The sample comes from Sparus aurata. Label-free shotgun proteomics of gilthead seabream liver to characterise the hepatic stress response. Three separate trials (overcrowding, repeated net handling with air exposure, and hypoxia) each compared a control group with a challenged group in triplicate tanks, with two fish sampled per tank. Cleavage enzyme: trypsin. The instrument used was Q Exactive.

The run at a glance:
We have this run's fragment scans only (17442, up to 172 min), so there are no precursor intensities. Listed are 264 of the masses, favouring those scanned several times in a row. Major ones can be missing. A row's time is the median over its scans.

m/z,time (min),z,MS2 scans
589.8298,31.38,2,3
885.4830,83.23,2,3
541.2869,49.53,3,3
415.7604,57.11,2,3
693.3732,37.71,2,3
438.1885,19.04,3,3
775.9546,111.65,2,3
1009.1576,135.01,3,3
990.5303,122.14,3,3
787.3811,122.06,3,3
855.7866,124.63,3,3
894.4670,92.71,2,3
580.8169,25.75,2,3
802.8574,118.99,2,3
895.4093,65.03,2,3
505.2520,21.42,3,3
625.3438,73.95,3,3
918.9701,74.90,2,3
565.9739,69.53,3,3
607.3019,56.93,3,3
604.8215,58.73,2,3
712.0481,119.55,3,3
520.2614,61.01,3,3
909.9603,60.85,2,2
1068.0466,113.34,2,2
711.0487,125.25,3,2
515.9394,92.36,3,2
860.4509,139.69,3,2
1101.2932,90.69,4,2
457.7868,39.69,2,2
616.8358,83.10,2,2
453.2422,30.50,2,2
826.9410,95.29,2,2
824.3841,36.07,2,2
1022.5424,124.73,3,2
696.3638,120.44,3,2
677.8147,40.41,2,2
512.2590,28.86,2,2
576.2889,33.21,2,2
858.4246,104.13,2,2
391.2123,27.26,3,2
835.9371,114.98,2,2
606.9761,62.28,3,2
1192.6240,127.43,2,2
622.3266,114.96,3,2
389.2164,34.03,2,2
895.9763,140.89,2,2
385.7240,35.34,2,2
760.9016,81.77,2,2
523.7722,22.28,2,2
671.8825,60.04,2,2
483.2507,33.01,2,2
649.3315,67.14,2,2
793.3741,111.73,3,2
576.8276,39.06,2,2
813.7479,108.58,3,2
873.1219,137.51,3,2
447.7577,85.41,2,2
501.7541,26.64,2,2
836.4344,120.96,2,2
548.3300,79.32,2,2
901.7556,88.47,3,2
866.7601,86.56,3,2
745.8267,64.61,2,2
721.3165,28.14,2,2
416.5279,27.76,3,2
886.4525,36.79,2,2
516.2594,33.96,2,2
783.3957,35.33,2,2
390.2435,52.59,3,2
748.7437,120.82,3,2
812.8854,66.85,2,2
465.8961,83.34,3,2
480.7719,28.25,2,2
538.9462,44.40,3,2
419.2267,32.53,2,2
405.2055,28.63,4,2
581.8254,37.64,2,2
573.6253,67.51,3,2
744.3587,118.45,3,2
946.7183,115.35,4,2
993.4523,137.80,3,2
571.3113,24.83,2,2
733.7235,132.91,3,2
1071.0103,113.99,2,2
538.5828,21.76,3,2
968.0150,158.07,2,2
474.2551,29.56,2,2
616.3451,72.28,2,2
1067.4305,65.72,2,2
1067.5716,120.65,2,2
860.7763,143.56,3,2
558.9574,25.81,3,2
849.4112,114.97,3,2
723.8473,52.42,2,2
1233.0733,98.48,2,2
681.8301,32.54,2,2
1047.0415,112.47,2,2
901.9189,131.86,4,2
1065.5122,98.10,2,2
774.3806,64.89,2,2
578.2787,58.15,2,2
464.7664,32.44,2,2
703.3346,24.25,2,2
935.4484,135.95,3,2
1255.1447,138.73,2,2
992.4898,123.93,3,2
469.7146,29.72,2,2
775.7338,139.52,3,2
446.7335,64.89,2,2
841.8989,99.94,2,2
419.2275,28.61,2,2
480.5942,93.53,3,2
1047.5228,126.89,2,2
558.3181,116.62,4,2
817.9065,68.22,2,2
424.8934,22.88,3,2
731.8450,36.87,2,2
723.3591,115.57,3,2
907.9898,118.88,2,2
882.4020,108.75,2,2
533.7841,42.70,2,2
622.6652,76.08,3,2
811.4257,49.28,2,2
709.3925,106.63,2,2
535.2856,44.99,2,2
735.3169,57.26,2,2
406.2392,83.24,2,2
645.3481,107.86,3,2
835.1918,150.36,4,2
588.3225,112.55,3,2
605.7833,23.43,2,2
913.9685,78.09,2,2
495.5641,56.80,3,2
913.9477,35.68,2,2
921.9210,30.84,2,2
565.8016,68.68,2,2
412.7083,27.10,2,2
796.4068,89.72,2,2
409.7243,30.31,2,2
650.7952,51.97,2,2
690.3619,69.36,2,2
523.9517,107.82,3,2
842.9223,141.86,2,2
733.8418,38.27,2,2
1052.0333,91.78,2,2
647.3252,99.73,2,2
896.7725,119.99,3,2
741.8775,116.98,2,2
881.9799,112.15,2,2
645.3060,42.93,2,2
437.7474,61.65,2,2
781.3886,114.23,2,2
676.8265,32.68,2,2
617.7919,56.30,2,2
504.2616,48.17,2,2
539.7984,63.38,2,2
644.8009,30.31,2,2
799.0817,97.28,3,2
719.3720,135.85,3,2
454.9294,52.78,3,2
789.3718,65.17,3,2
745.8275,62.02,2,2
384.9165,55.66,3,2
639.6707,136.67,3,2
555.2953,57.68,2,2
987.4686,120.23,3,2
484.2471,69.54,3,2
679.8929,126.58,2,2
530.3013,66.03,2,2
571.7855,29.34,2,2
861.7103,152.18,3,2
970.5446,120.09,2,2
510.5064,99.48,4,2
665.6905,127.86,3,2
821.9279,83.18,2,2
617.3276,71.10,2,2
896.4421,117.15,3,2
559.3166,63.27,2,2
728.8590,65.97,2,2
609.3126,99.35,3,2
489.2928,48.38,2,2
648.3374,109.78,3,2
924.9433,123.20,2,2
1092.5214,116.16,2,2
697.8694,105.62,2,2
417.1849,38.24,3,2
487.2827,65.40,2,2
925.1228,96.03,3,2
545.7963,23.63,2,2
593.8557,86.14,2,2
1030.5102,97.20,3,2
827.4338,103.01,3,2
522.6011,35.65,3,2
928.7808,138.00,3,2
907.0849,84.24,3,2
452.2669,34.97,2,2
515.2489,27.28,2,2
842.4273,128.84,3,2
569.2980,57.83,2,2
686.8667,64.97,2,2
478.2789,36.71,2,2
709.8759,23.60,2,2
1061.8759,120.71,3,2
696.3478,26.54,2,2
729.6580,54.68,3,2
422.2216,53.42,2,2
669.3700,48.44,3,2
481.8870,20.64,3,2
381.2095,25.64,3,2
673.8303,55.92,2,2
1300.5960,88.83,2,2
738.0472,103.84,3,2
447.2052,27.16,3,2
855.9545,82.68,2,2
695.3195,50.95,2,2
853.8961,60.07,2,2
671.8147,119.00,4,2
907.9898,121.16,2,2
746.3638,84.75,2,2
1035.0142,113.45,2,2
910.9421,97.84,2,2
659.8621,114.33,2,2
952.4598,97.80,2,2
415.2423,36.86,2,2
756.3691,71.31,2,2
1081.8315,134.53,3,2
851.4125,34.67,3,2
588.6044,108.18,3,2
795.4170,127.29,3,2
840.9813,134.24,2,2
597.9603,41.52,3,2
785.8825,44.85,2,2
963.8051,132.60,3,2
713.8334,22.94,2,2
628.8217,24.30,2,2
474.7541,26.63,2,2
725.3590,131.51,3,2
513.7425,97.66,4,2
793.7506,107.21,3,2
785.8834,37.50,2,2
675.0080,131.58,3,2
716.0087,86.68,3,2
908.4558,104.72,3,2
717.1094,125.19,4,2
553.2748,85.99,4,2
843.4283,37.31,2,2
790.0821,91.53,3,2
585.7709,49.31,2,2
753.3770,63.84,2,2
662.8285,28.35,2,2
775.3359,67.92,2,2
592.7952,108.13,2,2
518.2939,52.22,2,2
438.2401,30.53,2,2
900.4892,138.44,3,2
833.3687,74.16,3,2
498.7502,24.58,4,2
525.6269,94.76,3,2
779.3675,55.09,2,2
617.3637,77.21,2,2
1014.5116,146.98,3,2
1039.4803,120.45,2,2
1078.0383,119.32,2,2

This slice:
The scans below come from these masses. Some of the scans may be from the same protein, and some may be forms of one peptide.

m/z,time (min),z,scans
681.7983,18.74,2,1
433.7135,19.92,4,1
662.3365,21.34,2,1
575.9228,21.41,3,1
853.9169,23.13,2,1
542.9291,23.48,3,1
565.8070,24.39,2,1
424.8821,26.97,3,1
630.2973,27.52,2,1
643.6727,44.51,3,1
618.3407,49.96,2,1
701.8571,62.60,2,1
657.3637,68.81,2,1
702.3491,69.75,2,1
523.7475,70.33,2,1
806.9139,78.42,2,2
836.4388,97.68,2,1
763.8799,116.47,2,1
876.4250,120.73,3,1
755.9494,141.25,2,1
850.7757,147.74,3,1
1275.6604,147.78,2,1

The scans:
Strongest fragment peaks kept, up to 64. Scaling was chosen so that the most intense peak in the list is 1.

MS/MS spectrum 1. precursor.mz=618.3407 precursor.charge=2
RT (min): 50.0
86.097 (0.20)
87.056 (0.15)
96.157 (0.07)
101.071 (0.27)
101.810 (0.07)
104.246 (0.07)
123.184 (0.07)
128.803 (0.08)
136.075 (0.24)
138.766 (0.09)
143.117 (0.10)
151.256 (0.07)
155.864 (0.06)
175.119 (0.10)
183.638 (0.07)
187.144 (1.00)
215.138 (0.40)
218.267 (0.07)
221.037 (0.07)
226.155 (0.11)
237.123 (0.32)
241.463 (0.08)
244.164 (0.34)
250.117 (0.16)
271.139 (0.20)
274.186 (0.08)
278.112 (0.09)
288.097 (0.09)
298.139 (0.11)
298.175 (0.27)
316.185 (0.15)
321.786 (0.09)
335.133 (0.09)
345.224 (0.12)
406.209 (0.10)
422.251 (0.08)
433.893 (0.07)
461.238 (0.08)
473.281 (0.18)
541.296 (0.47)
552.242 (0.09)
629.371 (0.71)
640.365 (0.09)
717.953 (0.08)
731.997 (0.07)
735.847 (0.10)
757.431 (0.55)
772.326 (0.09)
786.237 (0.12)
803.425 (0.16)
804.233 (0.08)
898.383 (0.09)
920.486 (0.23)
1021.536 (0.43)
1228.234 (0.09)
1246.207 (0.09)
Best match: TLTYQGVQAVR (prob. 99%)
Identified fragments: 187.144 a2 | 629.371 y6 | 757.431 y7 | 1021.536 y9 | 215.138 b2 | 101.071 imm Q | 298.175 b3-H2O | 136.075 imm Y | 920.486 y8 | 86.097 imm L/I | 473.281 y4 | 316.185 b3 | 345.224 y3 | 175.119 y1 | 274.186 y2 | 461.238 b4-H2O

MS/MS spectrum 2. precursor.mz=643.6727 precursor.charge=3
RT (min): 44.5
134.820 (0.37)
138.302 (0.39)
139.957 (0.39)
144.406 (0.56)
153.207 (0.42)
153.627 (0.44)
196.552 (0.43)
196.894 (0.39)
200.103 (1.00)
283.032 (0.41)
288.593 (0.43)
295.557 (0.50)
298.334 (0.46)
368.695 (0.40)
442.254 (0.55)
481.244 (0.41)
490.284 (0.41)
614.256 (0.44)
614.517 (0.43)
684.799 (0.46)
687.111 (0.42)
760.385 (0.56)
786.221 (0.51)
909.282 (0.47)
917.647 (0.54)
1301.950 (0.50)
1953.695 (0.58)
Best match: AQTLPASVASATAESSPGKR (prob. 60%)
Identified fragments: 200.103 b2 | 760.385 y7

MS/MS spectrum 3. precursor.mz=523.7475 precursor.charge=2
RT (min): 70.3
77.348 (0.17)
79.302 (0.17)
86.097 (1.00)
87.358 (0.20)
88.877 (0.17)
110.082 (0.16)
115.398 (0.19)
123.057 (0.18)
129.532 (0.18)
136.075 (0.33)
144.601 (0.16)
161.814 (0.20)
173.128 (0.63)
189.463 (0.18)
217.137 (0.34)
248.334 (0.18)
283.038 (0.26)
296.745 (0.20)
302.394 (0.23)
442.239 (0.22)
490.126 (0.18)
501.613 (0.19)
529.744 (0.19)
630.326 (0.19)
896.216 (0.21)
Best match: [Gln->pyro-Glu]-QAAYSSPSPR (prob. 50%)
Identified fragments: 136.075 imm Y | 630.326 y6

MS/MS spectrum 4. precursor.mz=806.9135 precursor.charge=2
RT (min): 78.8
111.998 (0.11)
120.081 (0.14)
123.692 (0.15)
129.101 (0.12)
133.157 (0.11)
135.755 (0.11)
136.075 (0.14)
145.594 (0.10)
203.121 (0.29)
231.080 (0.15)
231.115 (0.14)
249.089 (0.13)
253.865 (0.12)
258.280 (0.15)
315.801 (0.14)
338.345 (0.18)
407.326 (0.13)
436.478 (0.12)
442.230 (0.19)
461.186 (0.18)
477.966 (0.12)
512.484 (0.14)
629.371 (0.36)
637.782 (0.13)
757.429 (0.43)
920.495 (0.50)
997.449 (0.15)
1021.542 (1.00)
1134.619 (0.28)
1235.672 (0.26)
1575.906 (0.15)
Compared with scan 1, this peptide measures about 377.15 Da heavier. Recurring here: that scan's y6, y7, y8 and y9.
Best match: MVM[Oxidation]TLTYQGVQAVR (prob. 98%)
Identified fragments: 1021.542 y9 | 920.495 y8 | 757.429 y7 | 629.371 y6 | 203.121 a2 | 1134.619 y10 | 1235.672 y11 | 461.186 b4-H2O | 231.080 internal M[Oxidation]T-H2O | 231.115 b2 | 136.075 imm Y | 249.089 internal M[Oxidation]T

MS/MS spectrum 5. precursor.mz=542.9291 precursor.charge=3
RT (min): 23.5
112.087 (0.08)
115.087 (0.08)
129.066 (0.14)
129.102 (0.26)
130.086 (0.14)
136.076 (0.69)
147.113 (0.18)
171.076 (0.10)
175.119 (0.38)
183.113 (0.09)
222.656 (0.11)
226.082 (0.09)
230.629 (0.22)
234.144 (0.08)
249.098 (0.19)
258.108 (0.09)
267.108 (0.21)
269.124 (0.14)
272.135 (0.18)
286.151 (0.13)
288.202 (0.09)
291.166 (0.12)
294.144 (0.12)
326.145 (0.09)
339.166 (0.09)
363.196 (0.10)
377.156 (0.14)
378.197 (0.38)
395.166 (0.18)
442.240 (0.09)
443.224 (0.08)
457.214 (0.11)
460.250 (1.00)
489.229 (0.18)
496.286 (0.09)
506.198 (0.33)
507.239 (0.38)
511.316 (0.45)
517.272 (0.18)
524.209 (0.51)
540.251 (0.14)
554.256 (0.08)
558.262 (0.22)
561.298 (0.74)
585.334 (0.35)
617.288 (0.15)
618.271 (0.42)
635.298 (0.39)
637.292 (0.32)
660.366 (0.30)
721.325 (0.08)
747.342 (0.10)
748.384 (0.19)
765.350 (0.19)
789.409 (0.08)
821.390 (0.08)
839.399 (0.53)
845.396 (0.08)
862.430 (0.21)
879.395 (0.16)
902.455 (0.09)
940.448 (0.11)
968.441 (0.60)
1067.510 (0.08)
Best match: EHQELQNLQESGSK (prob. 99%)
Identified fragments: 524.209 b4 | 618.271 y6-NH3 | 635.298 y6 | 507.239 y5 | 378.197 y4 | 506.198 b4-H2O | 637.292 b5 | 129.102 y1-H2O | 862.430 y8 | 267.108 b2 | 249.098 b2-H2O | 748.384 y7 | 765.350 b6 | 395.166 b3 | 147.113 y1 | 489.229 y5-H2O | 879.395 b7 | 617.288 y6-H2O | 377.156 b3-H2O | 130.086 y1-NH3 | 291.166 y3 | 747.342 b6-H2O | 845.396 y8-NH3 | 234.144 y2

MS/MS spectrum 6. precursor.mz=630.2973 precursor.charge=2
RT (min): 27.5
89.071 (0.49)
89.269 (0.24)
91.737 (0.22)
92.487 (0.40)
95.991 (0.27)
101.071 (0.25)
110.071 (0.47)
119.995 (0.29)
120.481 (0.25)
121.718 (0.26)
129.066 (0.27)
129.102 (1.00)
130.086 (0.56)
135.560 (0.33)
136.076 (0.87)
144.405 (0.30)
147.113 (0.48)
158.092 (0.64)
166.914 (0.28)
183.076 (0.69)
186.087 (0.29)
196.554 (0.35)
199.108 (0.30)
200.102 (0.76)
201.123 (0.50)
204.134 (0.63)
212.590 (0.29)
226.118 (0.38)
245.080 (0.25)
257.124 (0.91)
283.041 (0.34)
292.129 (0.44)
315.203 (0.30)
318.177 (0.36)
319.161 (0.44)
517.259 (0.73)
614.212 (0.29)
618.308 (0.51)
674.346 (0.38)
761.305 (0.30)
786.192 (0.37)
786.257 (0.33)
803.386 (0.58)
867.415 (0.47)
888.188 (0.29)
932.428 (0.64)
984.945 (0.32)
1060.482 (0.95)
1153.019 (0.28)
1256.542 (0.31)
Best match: AQGAEEELEQR (prob. 99%)
Identified fragments: 1060.482 y9 | 257.124 b3 | 200.102 b2 | 183.076 b2-NH3 | 932.428 y7 | 158.092 y1-NH3 | 803.386 y6 | 674.346 y5 | 101.071 imm Q

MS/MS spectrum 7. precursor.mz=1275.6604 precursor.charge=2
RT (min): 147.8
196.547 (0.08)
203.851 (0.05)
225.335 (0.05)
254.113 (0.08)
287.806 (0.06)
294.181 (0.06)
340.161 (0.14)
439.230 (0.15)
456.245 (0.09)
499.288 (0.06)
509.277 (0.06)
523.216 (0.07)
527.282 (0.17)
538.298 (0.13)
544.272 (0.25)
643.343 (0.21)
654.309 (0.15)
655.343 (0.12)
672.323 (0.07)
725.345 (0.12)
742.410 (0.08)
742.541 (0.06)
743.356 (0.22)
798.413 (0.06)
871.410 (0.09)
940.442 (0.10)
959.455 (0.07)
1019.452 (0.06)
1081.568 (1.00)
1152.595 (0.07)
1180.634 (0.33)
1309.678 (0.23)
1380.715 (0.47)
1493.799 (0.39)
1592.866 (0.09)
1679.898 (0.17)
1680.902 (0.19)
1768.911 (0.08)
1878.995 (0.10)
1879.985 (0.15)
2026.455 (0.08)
Best match: DTPSSALAQSVLAEVPNQVVSYFK (prob. 99%)
Identified fragments: 1081.568 y9 | 1380.715 y12 | 1493.799 y13 | 1180.634 y10 | 544.272 y4 | 1309.678 y11 | 743.356 b8 | 643.343 y5 | 1680.902 y15 M+1 | 527.282 internal PSSALA | 1679.898 y15 | 1879.985 y17 M+1 | 654.309 b7-H2O | 439.230 internal VPNQ | 340.161 internal PNQ | 538.298 internal PNQVV | 725.345 b8-H2O | 940.442 b10-H2O | 1878.995 y17 | 1592.866 y14 | 456.245 internal PSSAL | 871.410 b9 | 742.410 y6 | 672.323 b7 | 1152.595 b12-H2O | 294.181 y2

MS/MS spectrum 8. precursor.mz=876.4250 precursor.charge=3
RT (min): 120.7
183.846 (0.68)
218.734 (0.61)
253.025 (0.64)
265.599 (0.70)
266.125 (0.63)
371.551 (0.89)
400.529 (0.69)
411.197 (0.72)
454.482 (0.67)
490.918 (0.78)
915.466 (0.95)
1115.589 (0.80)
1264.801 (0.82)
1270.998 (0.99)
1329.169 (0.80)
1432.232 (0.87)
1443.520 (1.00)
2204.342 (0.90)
Best match: HQILEQAVEDYADTVHQLSSTSR (prob. 60%)
Identified fragments: 915.466 y8 | 1115.589 y10 | 266.125 b2

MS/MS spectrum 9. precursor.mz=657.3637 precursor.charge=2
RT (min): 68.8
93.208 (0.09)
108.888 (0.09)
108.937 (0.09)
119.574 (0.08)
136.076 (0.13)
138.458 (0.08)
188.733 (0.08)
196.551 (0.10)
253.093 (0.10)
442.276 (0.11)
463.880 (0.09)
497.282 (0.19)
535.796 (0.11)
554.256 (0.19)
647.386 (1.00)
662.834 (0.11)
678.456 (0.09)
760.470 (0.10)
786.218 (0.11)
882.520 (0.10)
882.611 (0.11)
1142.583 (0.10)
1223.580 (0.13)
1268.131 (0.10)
Best match: LSTDHIPVLYR (prob. 60%)
Identified fragments: 647.386 y5 | 554.256 b5 | 136.076 imm Y | 253.093 internal DH | 760.470 y6

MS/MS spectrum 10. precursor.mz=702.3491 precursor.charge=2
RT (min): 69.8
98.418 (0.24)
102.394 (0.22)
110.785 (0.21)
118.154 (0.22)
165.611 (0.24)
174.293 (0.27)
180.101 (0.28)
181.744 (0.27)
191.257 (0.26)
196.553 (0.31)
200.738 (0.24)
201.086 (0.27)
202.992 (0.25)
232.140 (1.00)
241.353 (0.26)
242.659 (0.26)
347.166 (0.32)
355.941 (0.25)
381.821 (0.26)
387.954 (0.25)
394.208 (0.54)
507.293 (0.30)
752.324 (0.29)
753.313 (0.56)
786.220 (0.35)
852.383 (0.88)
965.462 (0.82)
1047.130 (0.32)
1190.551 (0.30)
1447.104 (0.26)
Best match: GPNGLLVYQDN[Deamidated]GR (prob. 90%)
Identified fragments: 232.140 y2 | 852.383 y7 | 965.462 y8 | 753.313 y6 | 347.166 y3

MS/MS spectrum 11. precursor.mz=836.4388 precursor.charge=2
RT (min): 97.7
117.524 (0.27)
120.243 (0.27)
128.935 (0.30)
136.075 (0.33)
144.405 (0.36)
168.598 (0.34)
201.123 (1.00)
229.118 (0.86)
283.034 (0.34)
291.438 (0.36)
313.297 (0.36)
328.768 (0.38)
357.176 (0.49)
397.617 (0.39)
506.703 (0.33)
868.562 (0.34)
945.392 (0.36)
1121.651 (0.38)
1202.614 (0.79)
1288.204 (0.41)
Best match: DIQLSLQEFQHVSK (prob. 60%)
Identified fragments: 201.123 a2 | 229.118 b2 | 1202.614 b10 | 357.176 b3

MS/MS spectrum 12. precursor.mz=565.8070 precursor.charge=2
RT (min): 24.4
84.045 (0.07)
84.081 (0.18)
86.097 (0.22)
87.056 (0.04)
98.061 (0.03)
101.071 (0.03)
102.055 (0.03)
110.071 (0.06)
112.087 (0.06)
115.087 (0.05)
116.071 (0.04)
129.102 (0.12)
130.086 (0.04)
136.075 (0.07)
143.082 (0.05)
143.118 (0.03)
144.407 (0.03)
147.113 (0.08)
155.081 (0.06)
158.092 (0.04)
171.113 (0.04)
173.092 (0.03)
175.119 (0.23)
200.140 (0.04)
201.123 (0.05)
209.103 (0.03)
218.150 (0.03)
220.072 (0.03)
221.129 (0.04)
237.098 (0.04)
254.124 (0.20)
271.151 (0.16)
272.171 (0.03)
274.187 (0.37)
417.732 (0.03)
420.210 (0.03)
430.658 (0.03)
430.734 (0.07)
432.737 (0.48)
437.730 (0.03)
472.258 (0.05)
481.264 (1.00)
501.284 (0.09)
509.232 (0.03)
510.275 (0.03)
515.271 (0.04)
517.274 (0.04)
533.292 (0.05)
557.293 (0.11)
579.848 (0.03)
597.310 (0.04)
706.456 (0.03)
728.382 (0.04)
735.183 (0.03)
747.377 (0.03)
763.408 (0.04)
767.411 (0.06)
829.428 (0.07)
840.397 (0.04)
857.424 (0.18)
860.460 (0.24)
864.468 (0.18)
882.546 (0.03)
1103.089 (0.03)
Best match: NRPFVNEVR (prob. 99%)
Identified fragments: 274.187 y2 | 860.460 y7 | 175.119 y1 | 254.124 b2-NH3 | 857.424 b7 | 271.151 b2 | 557.293 precursor-NH3 2+ | 829.428 a7 | 84.045 imm E-H2O | 430.734 y7 2+ | 112.087 imm R-NH3 | 87.056 a1 | 517.274 y4 | 515.271 b4 | 597.310 b5-NH3 | 728.382 b6 | 763.408 y6 | 158.092 y1-NH3 | 840.397 b7-NH3 | 102.055 imm E | 420.210 b7-H2O 2+

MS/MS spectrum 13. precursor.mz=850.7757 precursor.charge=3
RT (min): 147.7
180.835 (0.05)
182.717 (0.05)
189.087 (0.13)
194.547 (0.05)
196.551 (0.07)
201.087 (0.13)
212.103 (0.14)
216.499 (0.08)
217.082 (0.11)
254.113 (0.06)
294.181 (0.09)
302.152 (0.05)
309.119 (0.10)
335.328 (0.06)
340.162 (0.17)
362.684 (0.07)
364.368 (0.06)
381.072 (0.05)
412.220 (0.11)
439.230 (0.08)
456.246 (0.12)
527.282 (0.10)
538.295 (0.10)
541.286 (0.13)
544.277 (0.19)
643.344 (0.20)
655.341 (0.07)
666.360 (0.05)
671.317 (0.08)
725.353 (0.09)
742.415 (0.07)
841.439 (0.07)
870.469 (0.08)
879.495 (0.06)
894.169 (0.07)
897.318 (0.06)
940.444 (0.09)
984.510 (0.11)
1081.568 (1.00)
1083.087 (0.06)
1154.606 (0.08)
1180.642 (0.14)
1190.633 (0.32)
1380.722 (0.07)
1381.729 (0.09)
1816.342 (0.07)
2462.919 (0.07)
Same neutral mass as scan 7, in a different charge state and at about the same time. The peaks in common include scan 7's y2, y4, y5, y6, y9, y10 and y12.
Best match: DTPSSALAQSVLAEVPNQVVSYFK (prob. 90%)
Identified fragments: 1081.568 y9 | 643.344 y5 | 544.277 y4 | 340.162 internal PNQ | 212.103 internal PN | 1180.642 y10 | 201.087 internal AE | 189.087 a2 | 541.286 y9 2+ | 456.246 internal PSSAL | 217.082 b2 | 984.510 y8 | 538.295 internal PNQVV | 527.282 internal PSSALA | 294.181 y2 | 1381.729 y12 M+1 | 725.353 b8-H2O | 940.444 b10-H2O | 439.230 internal VPNQ | 870.469 y7 | 742.415 y6 | 1380.722 y12 | 655.341 y11 2+

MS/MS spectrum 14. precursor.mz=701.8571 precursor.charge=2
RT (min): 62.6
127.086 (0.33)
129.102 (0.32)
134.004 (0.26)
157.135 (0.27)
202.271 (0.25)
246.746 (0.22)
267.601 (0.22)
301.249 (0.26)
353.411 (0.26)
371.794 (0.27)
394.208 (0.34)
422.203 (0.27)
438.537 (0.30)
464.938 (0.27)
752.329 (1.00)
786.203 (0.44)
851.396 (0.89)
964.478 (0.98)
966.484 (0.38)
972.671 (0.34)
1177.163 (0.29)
Relative to scan 10, the neutral mass is about 0.98 Da lighter. Moved by the same mass: scan 10's y6 to 752.329, y7 to 851.396, y8 to 964.478.
Best match: GPNGLLVYQDNGR (prob. 90%)
Identified fragments: 752.329 y6 | 964.478 y8 | 851.396 y7 | 127.086 a2 | 422.203 b5-NH3

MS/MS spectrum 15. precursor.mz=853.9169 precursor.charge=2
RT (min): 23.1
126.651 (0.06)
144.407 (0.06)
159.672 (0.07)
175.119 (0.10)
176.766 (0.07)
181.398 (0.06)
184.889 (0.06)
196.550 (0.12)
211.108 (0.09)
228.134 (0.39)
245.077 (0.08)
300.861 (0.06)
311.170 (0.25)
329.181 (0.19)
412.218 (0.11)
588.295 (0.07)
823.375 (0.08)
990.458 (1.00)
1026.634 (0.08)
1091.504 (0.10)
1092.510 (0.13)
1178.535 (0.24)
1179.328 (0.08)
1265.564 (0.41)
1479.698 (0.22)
Best match: VQTLSSTPASNSNSASR (prob. 90%)
Identified fragments: 990.458 y10 | 1265.564 y13 | 228.134 b2 | 311.170 b3-H2O | 1178.535 y12 | 1479.698 y15 | 329.181 b3 | 1092.510 y11 M+1 | 1091.504 y11 | 175.119 y1 | 211.108 b2-NH3

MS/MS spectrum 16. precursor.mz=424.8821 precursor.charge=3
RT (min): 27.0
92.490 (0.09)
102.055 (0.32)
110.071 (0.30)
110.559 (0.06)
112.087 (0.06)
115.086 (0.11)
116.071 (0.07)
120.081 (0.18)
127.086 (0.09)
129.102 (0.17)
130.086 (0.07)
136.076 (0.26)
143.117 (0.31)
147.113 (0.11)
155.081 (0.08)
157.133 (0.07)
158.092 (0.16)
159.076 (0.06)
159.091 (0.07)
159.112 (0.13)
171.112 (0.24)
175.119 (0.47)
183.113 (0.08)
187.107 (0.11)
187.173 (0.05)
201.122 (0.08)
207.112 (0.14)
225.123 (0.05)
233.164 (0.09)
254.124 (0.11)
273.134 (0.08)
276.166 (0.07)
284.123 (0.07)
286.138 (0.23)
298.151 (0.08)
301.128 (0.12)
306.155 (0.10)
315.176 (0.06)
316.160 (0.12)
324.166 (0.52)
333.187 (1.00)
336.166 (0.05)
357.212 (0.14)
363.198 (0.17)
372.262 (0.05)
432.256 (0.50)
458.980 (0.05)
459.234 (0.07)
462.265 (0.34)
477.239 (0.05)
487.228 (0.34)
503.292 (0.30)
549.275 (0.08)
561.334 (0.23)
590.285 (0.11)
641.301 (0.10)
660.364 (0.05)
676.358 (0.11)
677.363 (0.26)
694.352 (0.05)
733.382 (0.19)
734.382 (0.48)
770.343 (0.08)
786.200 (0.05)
Best match: SVHYPGEAVGTR (prob. 99%)
Identified fragments: 333.187 y3 | 324.166 b3 | 432.256 y4 | 175.119 y1 | 487.228 b4 | 102.055 imm E | 503.292 y5 | 110.071 imm H | 136.076 imm Y | 158.092 y1-NH3 | 159.112 a2 | 301.128 internal HY | 316.160 y3-NH3 | 187.107 b2 | 306.155 b3-H2O | 641.301 b6 | 127.086 internal PG-CO | 155.081 internal PG | 770.343 b7 | 273.134 internal HY-CO | 276.166 y2 | 284.123 internal PGE | 459.234 a4 | 159.076 internal GT | 112.087 imm R-NH3 | 315.176 y3-H2O
Probable second peptide in the scan: LGDVVSTR (2+), giving 171.112 b2 | 286.138 b3 | 363.198 y3 | 462.265 y4 | 561.334 y5 | 676.358 y6 | 733.382 y7

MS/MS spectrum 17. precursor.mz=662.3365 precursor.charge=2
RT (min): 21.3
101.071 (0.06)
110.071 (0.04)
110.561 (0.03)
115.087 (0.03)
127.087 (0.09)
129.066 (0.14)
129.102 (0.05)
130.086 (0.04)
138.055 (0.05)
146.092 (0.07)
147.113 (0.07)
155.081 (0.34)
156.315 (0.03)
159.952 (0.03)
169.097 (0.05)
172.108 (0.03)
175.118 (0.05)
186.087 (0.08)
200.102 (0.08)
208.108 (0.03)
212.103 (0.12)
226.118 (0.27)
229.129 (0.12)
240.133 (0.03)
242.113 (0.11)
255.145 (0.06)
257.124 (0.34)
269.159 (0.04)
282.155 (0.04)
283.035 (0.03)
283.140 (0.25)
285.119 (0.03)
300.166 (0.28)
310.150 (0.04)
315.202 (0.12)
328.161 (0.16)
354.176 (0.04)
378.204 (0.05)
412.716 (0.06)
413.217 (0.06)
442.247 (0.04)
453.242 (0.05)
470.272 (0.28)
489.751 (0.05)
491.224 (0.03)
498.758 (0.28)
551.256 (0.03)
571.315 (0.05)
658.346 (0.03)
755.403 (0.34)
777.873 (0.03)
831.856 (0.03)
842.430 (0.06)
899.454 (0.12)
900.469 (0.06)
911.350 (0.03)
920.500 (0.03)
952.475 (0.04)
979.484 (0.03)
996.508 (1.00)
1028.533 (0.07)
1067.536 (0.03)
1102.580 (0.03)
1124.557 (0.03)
Best match: GAAGAPGSPSTPPTR (prob. 99%)
Identified fragments: 996.508 y10 | 155.081 internal PG | 257.124 b4 | 755.403 y7 | 498.758 y10 2+ | 300.166 a5 | 470.272 y4 | 226.118 internal GAP | 283.140 internal GAPG | 328.161 b5 | 129.066 b2 | 229.129 a4 | 899.454 y9 | 242.113 internal PGS | 127.087 internal PG-CO | 200.102 b3 | 413.217 y8-H2O 2+ M+1 | 412.716 y8-H2O 2+ | 101.071 a2 | 842.430 y8 | 175.118 y1 | 571.315 y5 | 169.097 internal AP | 453.242 y4-NH3 | 489.751 y10-H2O 2+ | 378.204 y7 2+ | 310.150 b5-H2O | 1124.557 y12 | 658.346 y6 | 551.256 b8-H2O | 172.108 a3 | 1067.536 y11 | 979.484 y10-NH3

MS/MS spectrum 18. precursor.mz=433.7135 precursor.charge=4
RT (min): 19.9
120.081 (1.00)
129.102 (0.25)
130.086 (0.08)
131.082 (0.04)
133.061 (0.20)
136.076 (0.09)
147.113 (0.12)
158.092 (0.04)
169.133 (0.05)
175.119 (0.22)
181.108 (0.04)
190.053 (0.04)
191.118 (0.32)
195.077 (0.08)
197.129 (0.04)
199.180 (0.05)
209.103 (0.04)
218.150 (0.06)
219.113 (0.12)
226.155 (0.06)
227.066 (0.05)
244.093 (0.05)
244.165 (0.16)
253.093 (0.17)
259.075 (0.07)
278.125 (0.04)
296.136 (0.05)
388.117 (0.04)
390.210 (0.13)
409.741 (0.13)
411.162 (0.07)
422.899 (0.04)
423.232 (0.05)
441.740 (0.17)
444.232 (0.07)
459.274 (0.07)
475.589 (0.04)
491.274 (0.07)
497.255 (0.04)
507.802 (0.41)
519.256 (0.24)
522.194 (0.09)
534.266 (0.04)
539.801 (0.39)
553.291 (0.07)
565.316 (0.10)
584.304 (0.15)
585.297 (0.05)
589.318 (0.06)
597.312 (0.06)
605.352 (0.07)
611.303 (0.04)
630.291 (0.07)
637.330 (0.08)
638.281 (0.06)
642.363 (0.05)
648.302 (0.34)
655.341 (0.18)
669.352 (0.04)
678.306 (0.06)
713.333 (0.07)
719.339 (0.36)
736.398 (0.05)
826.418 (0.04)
Best match: DQSAHDPVGRPIM[Oxidation]HR (prob. 99%)
Identified fragments: 507.802 y9-CH4SO 2+ | 539.801 y9 2+ | 175.119 y1 | 441.740 y7 2+ | 409.741 y7-CH4SO 2+ | 565.316 y10-CH4SO 2+ | 522.194 b5-NH3 | 491.274 y8 2+ | 444.232 y11 3+ | 605.352 y5-CH4SO | 459.274 y8-CH4SO 2+ | 597.312 y10 2+ | 227.066 b2-NH3 | 244.093 b2 | 669.352 y5 | 158.092 y1-NH3
Probable second peptide in the scan: KPM[Oxidation]VLGHEASGR (3+), giving 226.155 b2 | 390.210 y4 | 519.256 y5 | 642.363 b6 | 713.333 y7 | 826.418 y8

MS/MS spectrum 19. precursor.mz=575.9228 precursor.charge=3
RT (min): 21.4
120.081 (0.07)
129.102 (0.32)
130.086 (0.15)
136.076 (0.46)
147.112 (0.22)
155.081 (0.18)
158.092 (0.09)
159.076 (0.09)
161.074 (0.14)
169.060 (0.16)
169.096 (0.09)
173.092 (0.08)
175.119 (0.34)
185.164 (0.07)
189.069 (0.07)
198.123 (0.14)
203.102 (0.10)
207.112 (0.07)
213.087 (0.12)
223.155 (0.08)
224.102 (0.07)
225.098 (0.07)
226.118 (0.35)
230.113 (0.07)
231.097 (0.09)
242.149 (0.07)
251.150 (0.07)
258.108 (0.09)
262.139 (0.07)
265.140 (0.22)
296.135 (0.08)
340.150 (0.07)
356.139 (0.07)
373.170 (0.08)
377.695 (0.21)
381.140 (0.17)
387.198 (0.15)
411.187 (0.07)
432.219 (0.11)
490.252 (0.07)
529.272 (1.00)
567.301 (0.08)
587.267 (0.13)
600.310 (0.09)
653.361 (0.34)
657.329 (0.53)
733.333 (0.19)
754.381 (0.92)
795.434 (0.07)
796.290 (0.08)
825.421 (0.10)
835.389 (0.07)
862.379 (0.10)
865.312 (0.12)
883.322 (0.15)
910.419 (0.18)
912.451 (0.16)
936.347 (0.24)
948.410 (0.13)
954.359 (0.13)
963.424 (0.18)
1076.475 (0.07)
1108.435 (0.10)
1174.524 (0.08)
Best match: EGTEEMHSAPGAPQER (prob. 99%)
Identified fragments: 529.272 y4 | 754.381 y7 | 657.329 y6 | 226.118 internal PQ | 175.119 y1 | 265.140 y4 2+ | 377.695 y7 2+ | 155.081 internal PG | 169.060 b2-H2O | 912.451 y9 | 883.322 b8-H2O | 198.123 internal PQ-CO | 954.359 b9-H2O | 213.087 internal TE-H2O | 432.219 y3 | 825.421 y8 | 1108.435 b11-H2O | 203.102 internal TE-CO | 231.097 internal TE | 600.310 y5 | 169.096 internal AP | 258.108 internal QE | 158.092 y1-NH3 | 159.076 a2 | 796.290 b7-H2O | 296.135 internal HSA | 230.113 internal QE-CO | 225.098 internal HS | 356.139 internal MHS

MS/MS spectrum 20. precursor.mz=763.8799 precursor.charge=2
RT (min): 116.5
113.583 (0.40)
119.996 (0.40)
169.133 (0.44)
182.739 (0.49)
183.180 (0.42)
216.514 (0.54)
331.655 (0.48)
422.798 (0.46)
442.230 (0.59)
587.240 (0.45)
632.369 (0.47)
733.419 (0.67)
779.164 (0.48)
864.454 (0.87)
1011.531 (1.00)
Best match: TDGELFMTVVTSAR (prob. 90%)
Identified fragments: 1011.531 y9 | 864.454 y8 | 733.419 y7 | 632.369 y6

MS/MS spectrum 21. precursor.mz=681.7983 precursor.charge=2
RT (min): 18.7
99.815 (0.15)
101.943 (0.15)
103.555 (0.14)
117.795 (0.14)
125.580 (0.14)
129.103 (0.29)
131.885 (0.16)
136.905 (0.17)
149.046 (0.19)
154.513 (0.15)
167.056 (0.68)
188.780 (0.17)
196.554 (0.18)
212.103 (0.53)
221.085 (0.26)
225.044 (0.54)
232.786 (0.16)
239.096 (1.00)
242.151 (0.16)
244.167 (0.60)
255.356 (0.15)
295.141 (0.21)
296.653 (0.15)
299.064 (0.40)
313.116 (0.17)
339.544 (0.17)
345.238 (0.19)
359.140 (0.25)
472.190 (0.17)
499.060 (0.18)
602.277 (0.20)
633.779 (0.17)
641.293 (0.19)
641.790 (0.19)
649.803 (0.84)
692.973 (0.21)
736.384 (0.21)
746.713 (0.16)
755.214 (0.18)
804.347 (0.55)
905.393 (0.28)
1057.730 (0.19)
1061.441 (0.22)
Best match: not identified

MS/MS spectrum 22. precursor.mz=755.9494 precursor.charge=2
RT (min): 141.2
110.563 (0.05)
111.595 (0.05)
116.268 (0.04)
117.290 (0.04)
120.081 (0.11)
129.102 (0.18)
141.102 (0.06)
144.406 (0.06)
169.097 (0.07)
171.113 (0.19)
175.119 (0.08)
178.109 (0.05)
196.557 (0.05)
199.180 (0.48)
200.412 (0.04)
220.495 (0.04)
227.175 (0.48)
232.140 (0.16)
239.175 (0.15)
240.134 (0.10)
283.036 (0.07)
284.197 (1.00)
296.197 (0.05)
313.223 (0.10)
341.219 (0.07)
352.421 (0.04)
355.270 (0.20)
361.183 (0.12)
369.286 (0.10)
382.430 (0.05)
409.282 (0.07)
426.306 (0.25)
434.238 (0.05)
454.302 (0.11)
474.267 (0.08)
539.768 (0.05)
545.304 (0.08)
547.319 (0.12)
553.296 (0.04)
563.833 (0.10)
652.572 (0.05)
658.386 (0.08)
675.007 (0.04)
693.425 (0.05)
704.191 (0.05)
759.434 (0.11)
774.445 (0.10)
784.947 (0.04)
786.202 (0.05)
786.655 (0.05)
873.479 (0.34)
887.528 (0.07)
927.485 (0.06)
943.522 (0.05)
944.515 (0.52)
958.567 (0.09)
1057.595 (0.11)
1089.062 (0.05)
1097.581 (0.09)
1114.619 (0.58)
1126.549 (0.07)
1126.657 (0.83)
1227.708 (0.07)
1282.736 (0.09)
Best match: LGLLGLANTLAIEGR (prob. 99%)
Identified fragments: 284.197 b3 | 1114.619 y11 | 944.515 y9 | 873.479 y8 | 426.306 a5 | 171.113 b2 | 232.140 y2 | 361.183 y3 | 454.302 b5 | 1057.595 y10 | 759.434 y7 | 545.304 y5 | 175.119 y1 | 658.386 y6 | 474.267 y4 | 341.219 internal GLLG | 1227.708 y12 | 927.485 y9-NH3
Probable second peptide in the scan: LIGVPAALNLITTGR (2+), giving 227.175 b2 | 434.238 y4 | 547.319 y5 | 774.445 y7 | 887.528 y8 | 958.567 y9 | 1126.657 y11

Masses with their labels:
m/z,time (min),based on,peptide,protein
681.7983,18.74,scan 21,not assigned,-
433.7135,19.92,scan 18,DQSAHDPVGRPIM[Oxidation]HR,Xanthine dehydrogenase/oxidase (A0A671YSL1)
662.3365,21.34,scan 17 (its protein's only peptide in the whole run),GAAGAPGSPSTPPTR,ppm1h (rests on one peptide)
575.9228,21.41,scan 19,EGTEEMHSAPGAPQER,golgb1
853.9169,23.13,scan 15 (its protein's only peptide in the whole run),VQTLSSTPASNSNSASR,PNPLA7 (rests on one peptide)
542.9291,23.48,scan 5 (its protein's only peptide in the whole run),EHQELQNLQESGSK,Endoplasmic reticulum transmembrane protein (A0A671XUG3) (rests on one peptide)
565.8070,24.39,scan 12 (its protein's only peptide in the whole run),NRPFVNEVR,Cholesterol 24-hydroxylase (A0A2R2UL06) (rests on one peptide)
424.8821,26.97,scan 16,SVHYPGEAVGTR,GFPT1
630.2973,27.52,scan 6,AQGAEEELEQR,golgb1
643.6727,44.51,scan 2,AQTLPASVASATAESSPGKR (uncertain),"SPTBN1, if the peptide is right"
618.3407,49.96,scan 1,TLTYQGVQAVR,FABP7
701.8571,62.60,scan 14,GPNGLLVYQDNGR,NADH-cytochrome b5 reductase (A0A671VNW4)
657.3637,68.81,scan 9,LSTDHIPVLYR (uncertain),"GFPT1, if the peptide is right"
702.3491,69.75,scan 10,GPNGLLVYQDN[Deamidated]GR,NADH-cytochrome b5 reductase (A0A671VNW4)
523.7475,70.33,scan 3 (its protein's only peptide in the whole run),[Gln->pyro-Glu]-QAAYSSPSPR (only a guess),"Myosin, heavy chain 11b, smooth muscle (A0A671X4D1), if the peptide is right (rests on one peptide)"
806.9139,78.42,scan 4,MVM[Oxidation]TLTYQGVQAVR,FABP7
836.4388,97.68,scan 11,DIQLSLQEFQHVSK (uncertain),"Xanthine dehydrogenase/oxidase (A0A671YSL1), if the peptide is right"
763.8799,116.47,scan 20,TDGELFMTVVTSAR,Xanthine dehydrogenase/oxidase (A0A671YSL1)
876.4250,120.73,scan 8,HQILEQAVEDYADTVHQLSSTSR (uncertain),"SPTBN1, if the peptide is right"
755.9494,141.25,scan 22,LGLLGLANTLAIEGR,HSD17B4
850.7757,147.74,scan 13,DTPSSALAQSVLAEVPNQVVSYFK,CPNE1
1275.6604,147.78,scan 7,DTPSSALAQSVLAEVPNQVVSYFK,CPNE1

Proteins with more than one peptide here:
- Scans 1 and 4: 2 peptides of Cellular retinoic acid-binding protein 1 (FABP7, A0A671TSV1). These scans cover residues 114-127 of its 132 residues.
- Scans 6 and 19: 2 peptides of Golgin B1 (golgb1, A0A671VXN4). These scans cover residues 2398-2408 and 2860-2875 of its 2993 residues.
- Scans 18 and 20: 2 peptides of Xanthine dehydrogenase/oxidase (LOC115577014, A0A671YSL1). These scans cover residues 557-571 and 590-603 of its 1330 residues. Scan 11 may belong here too.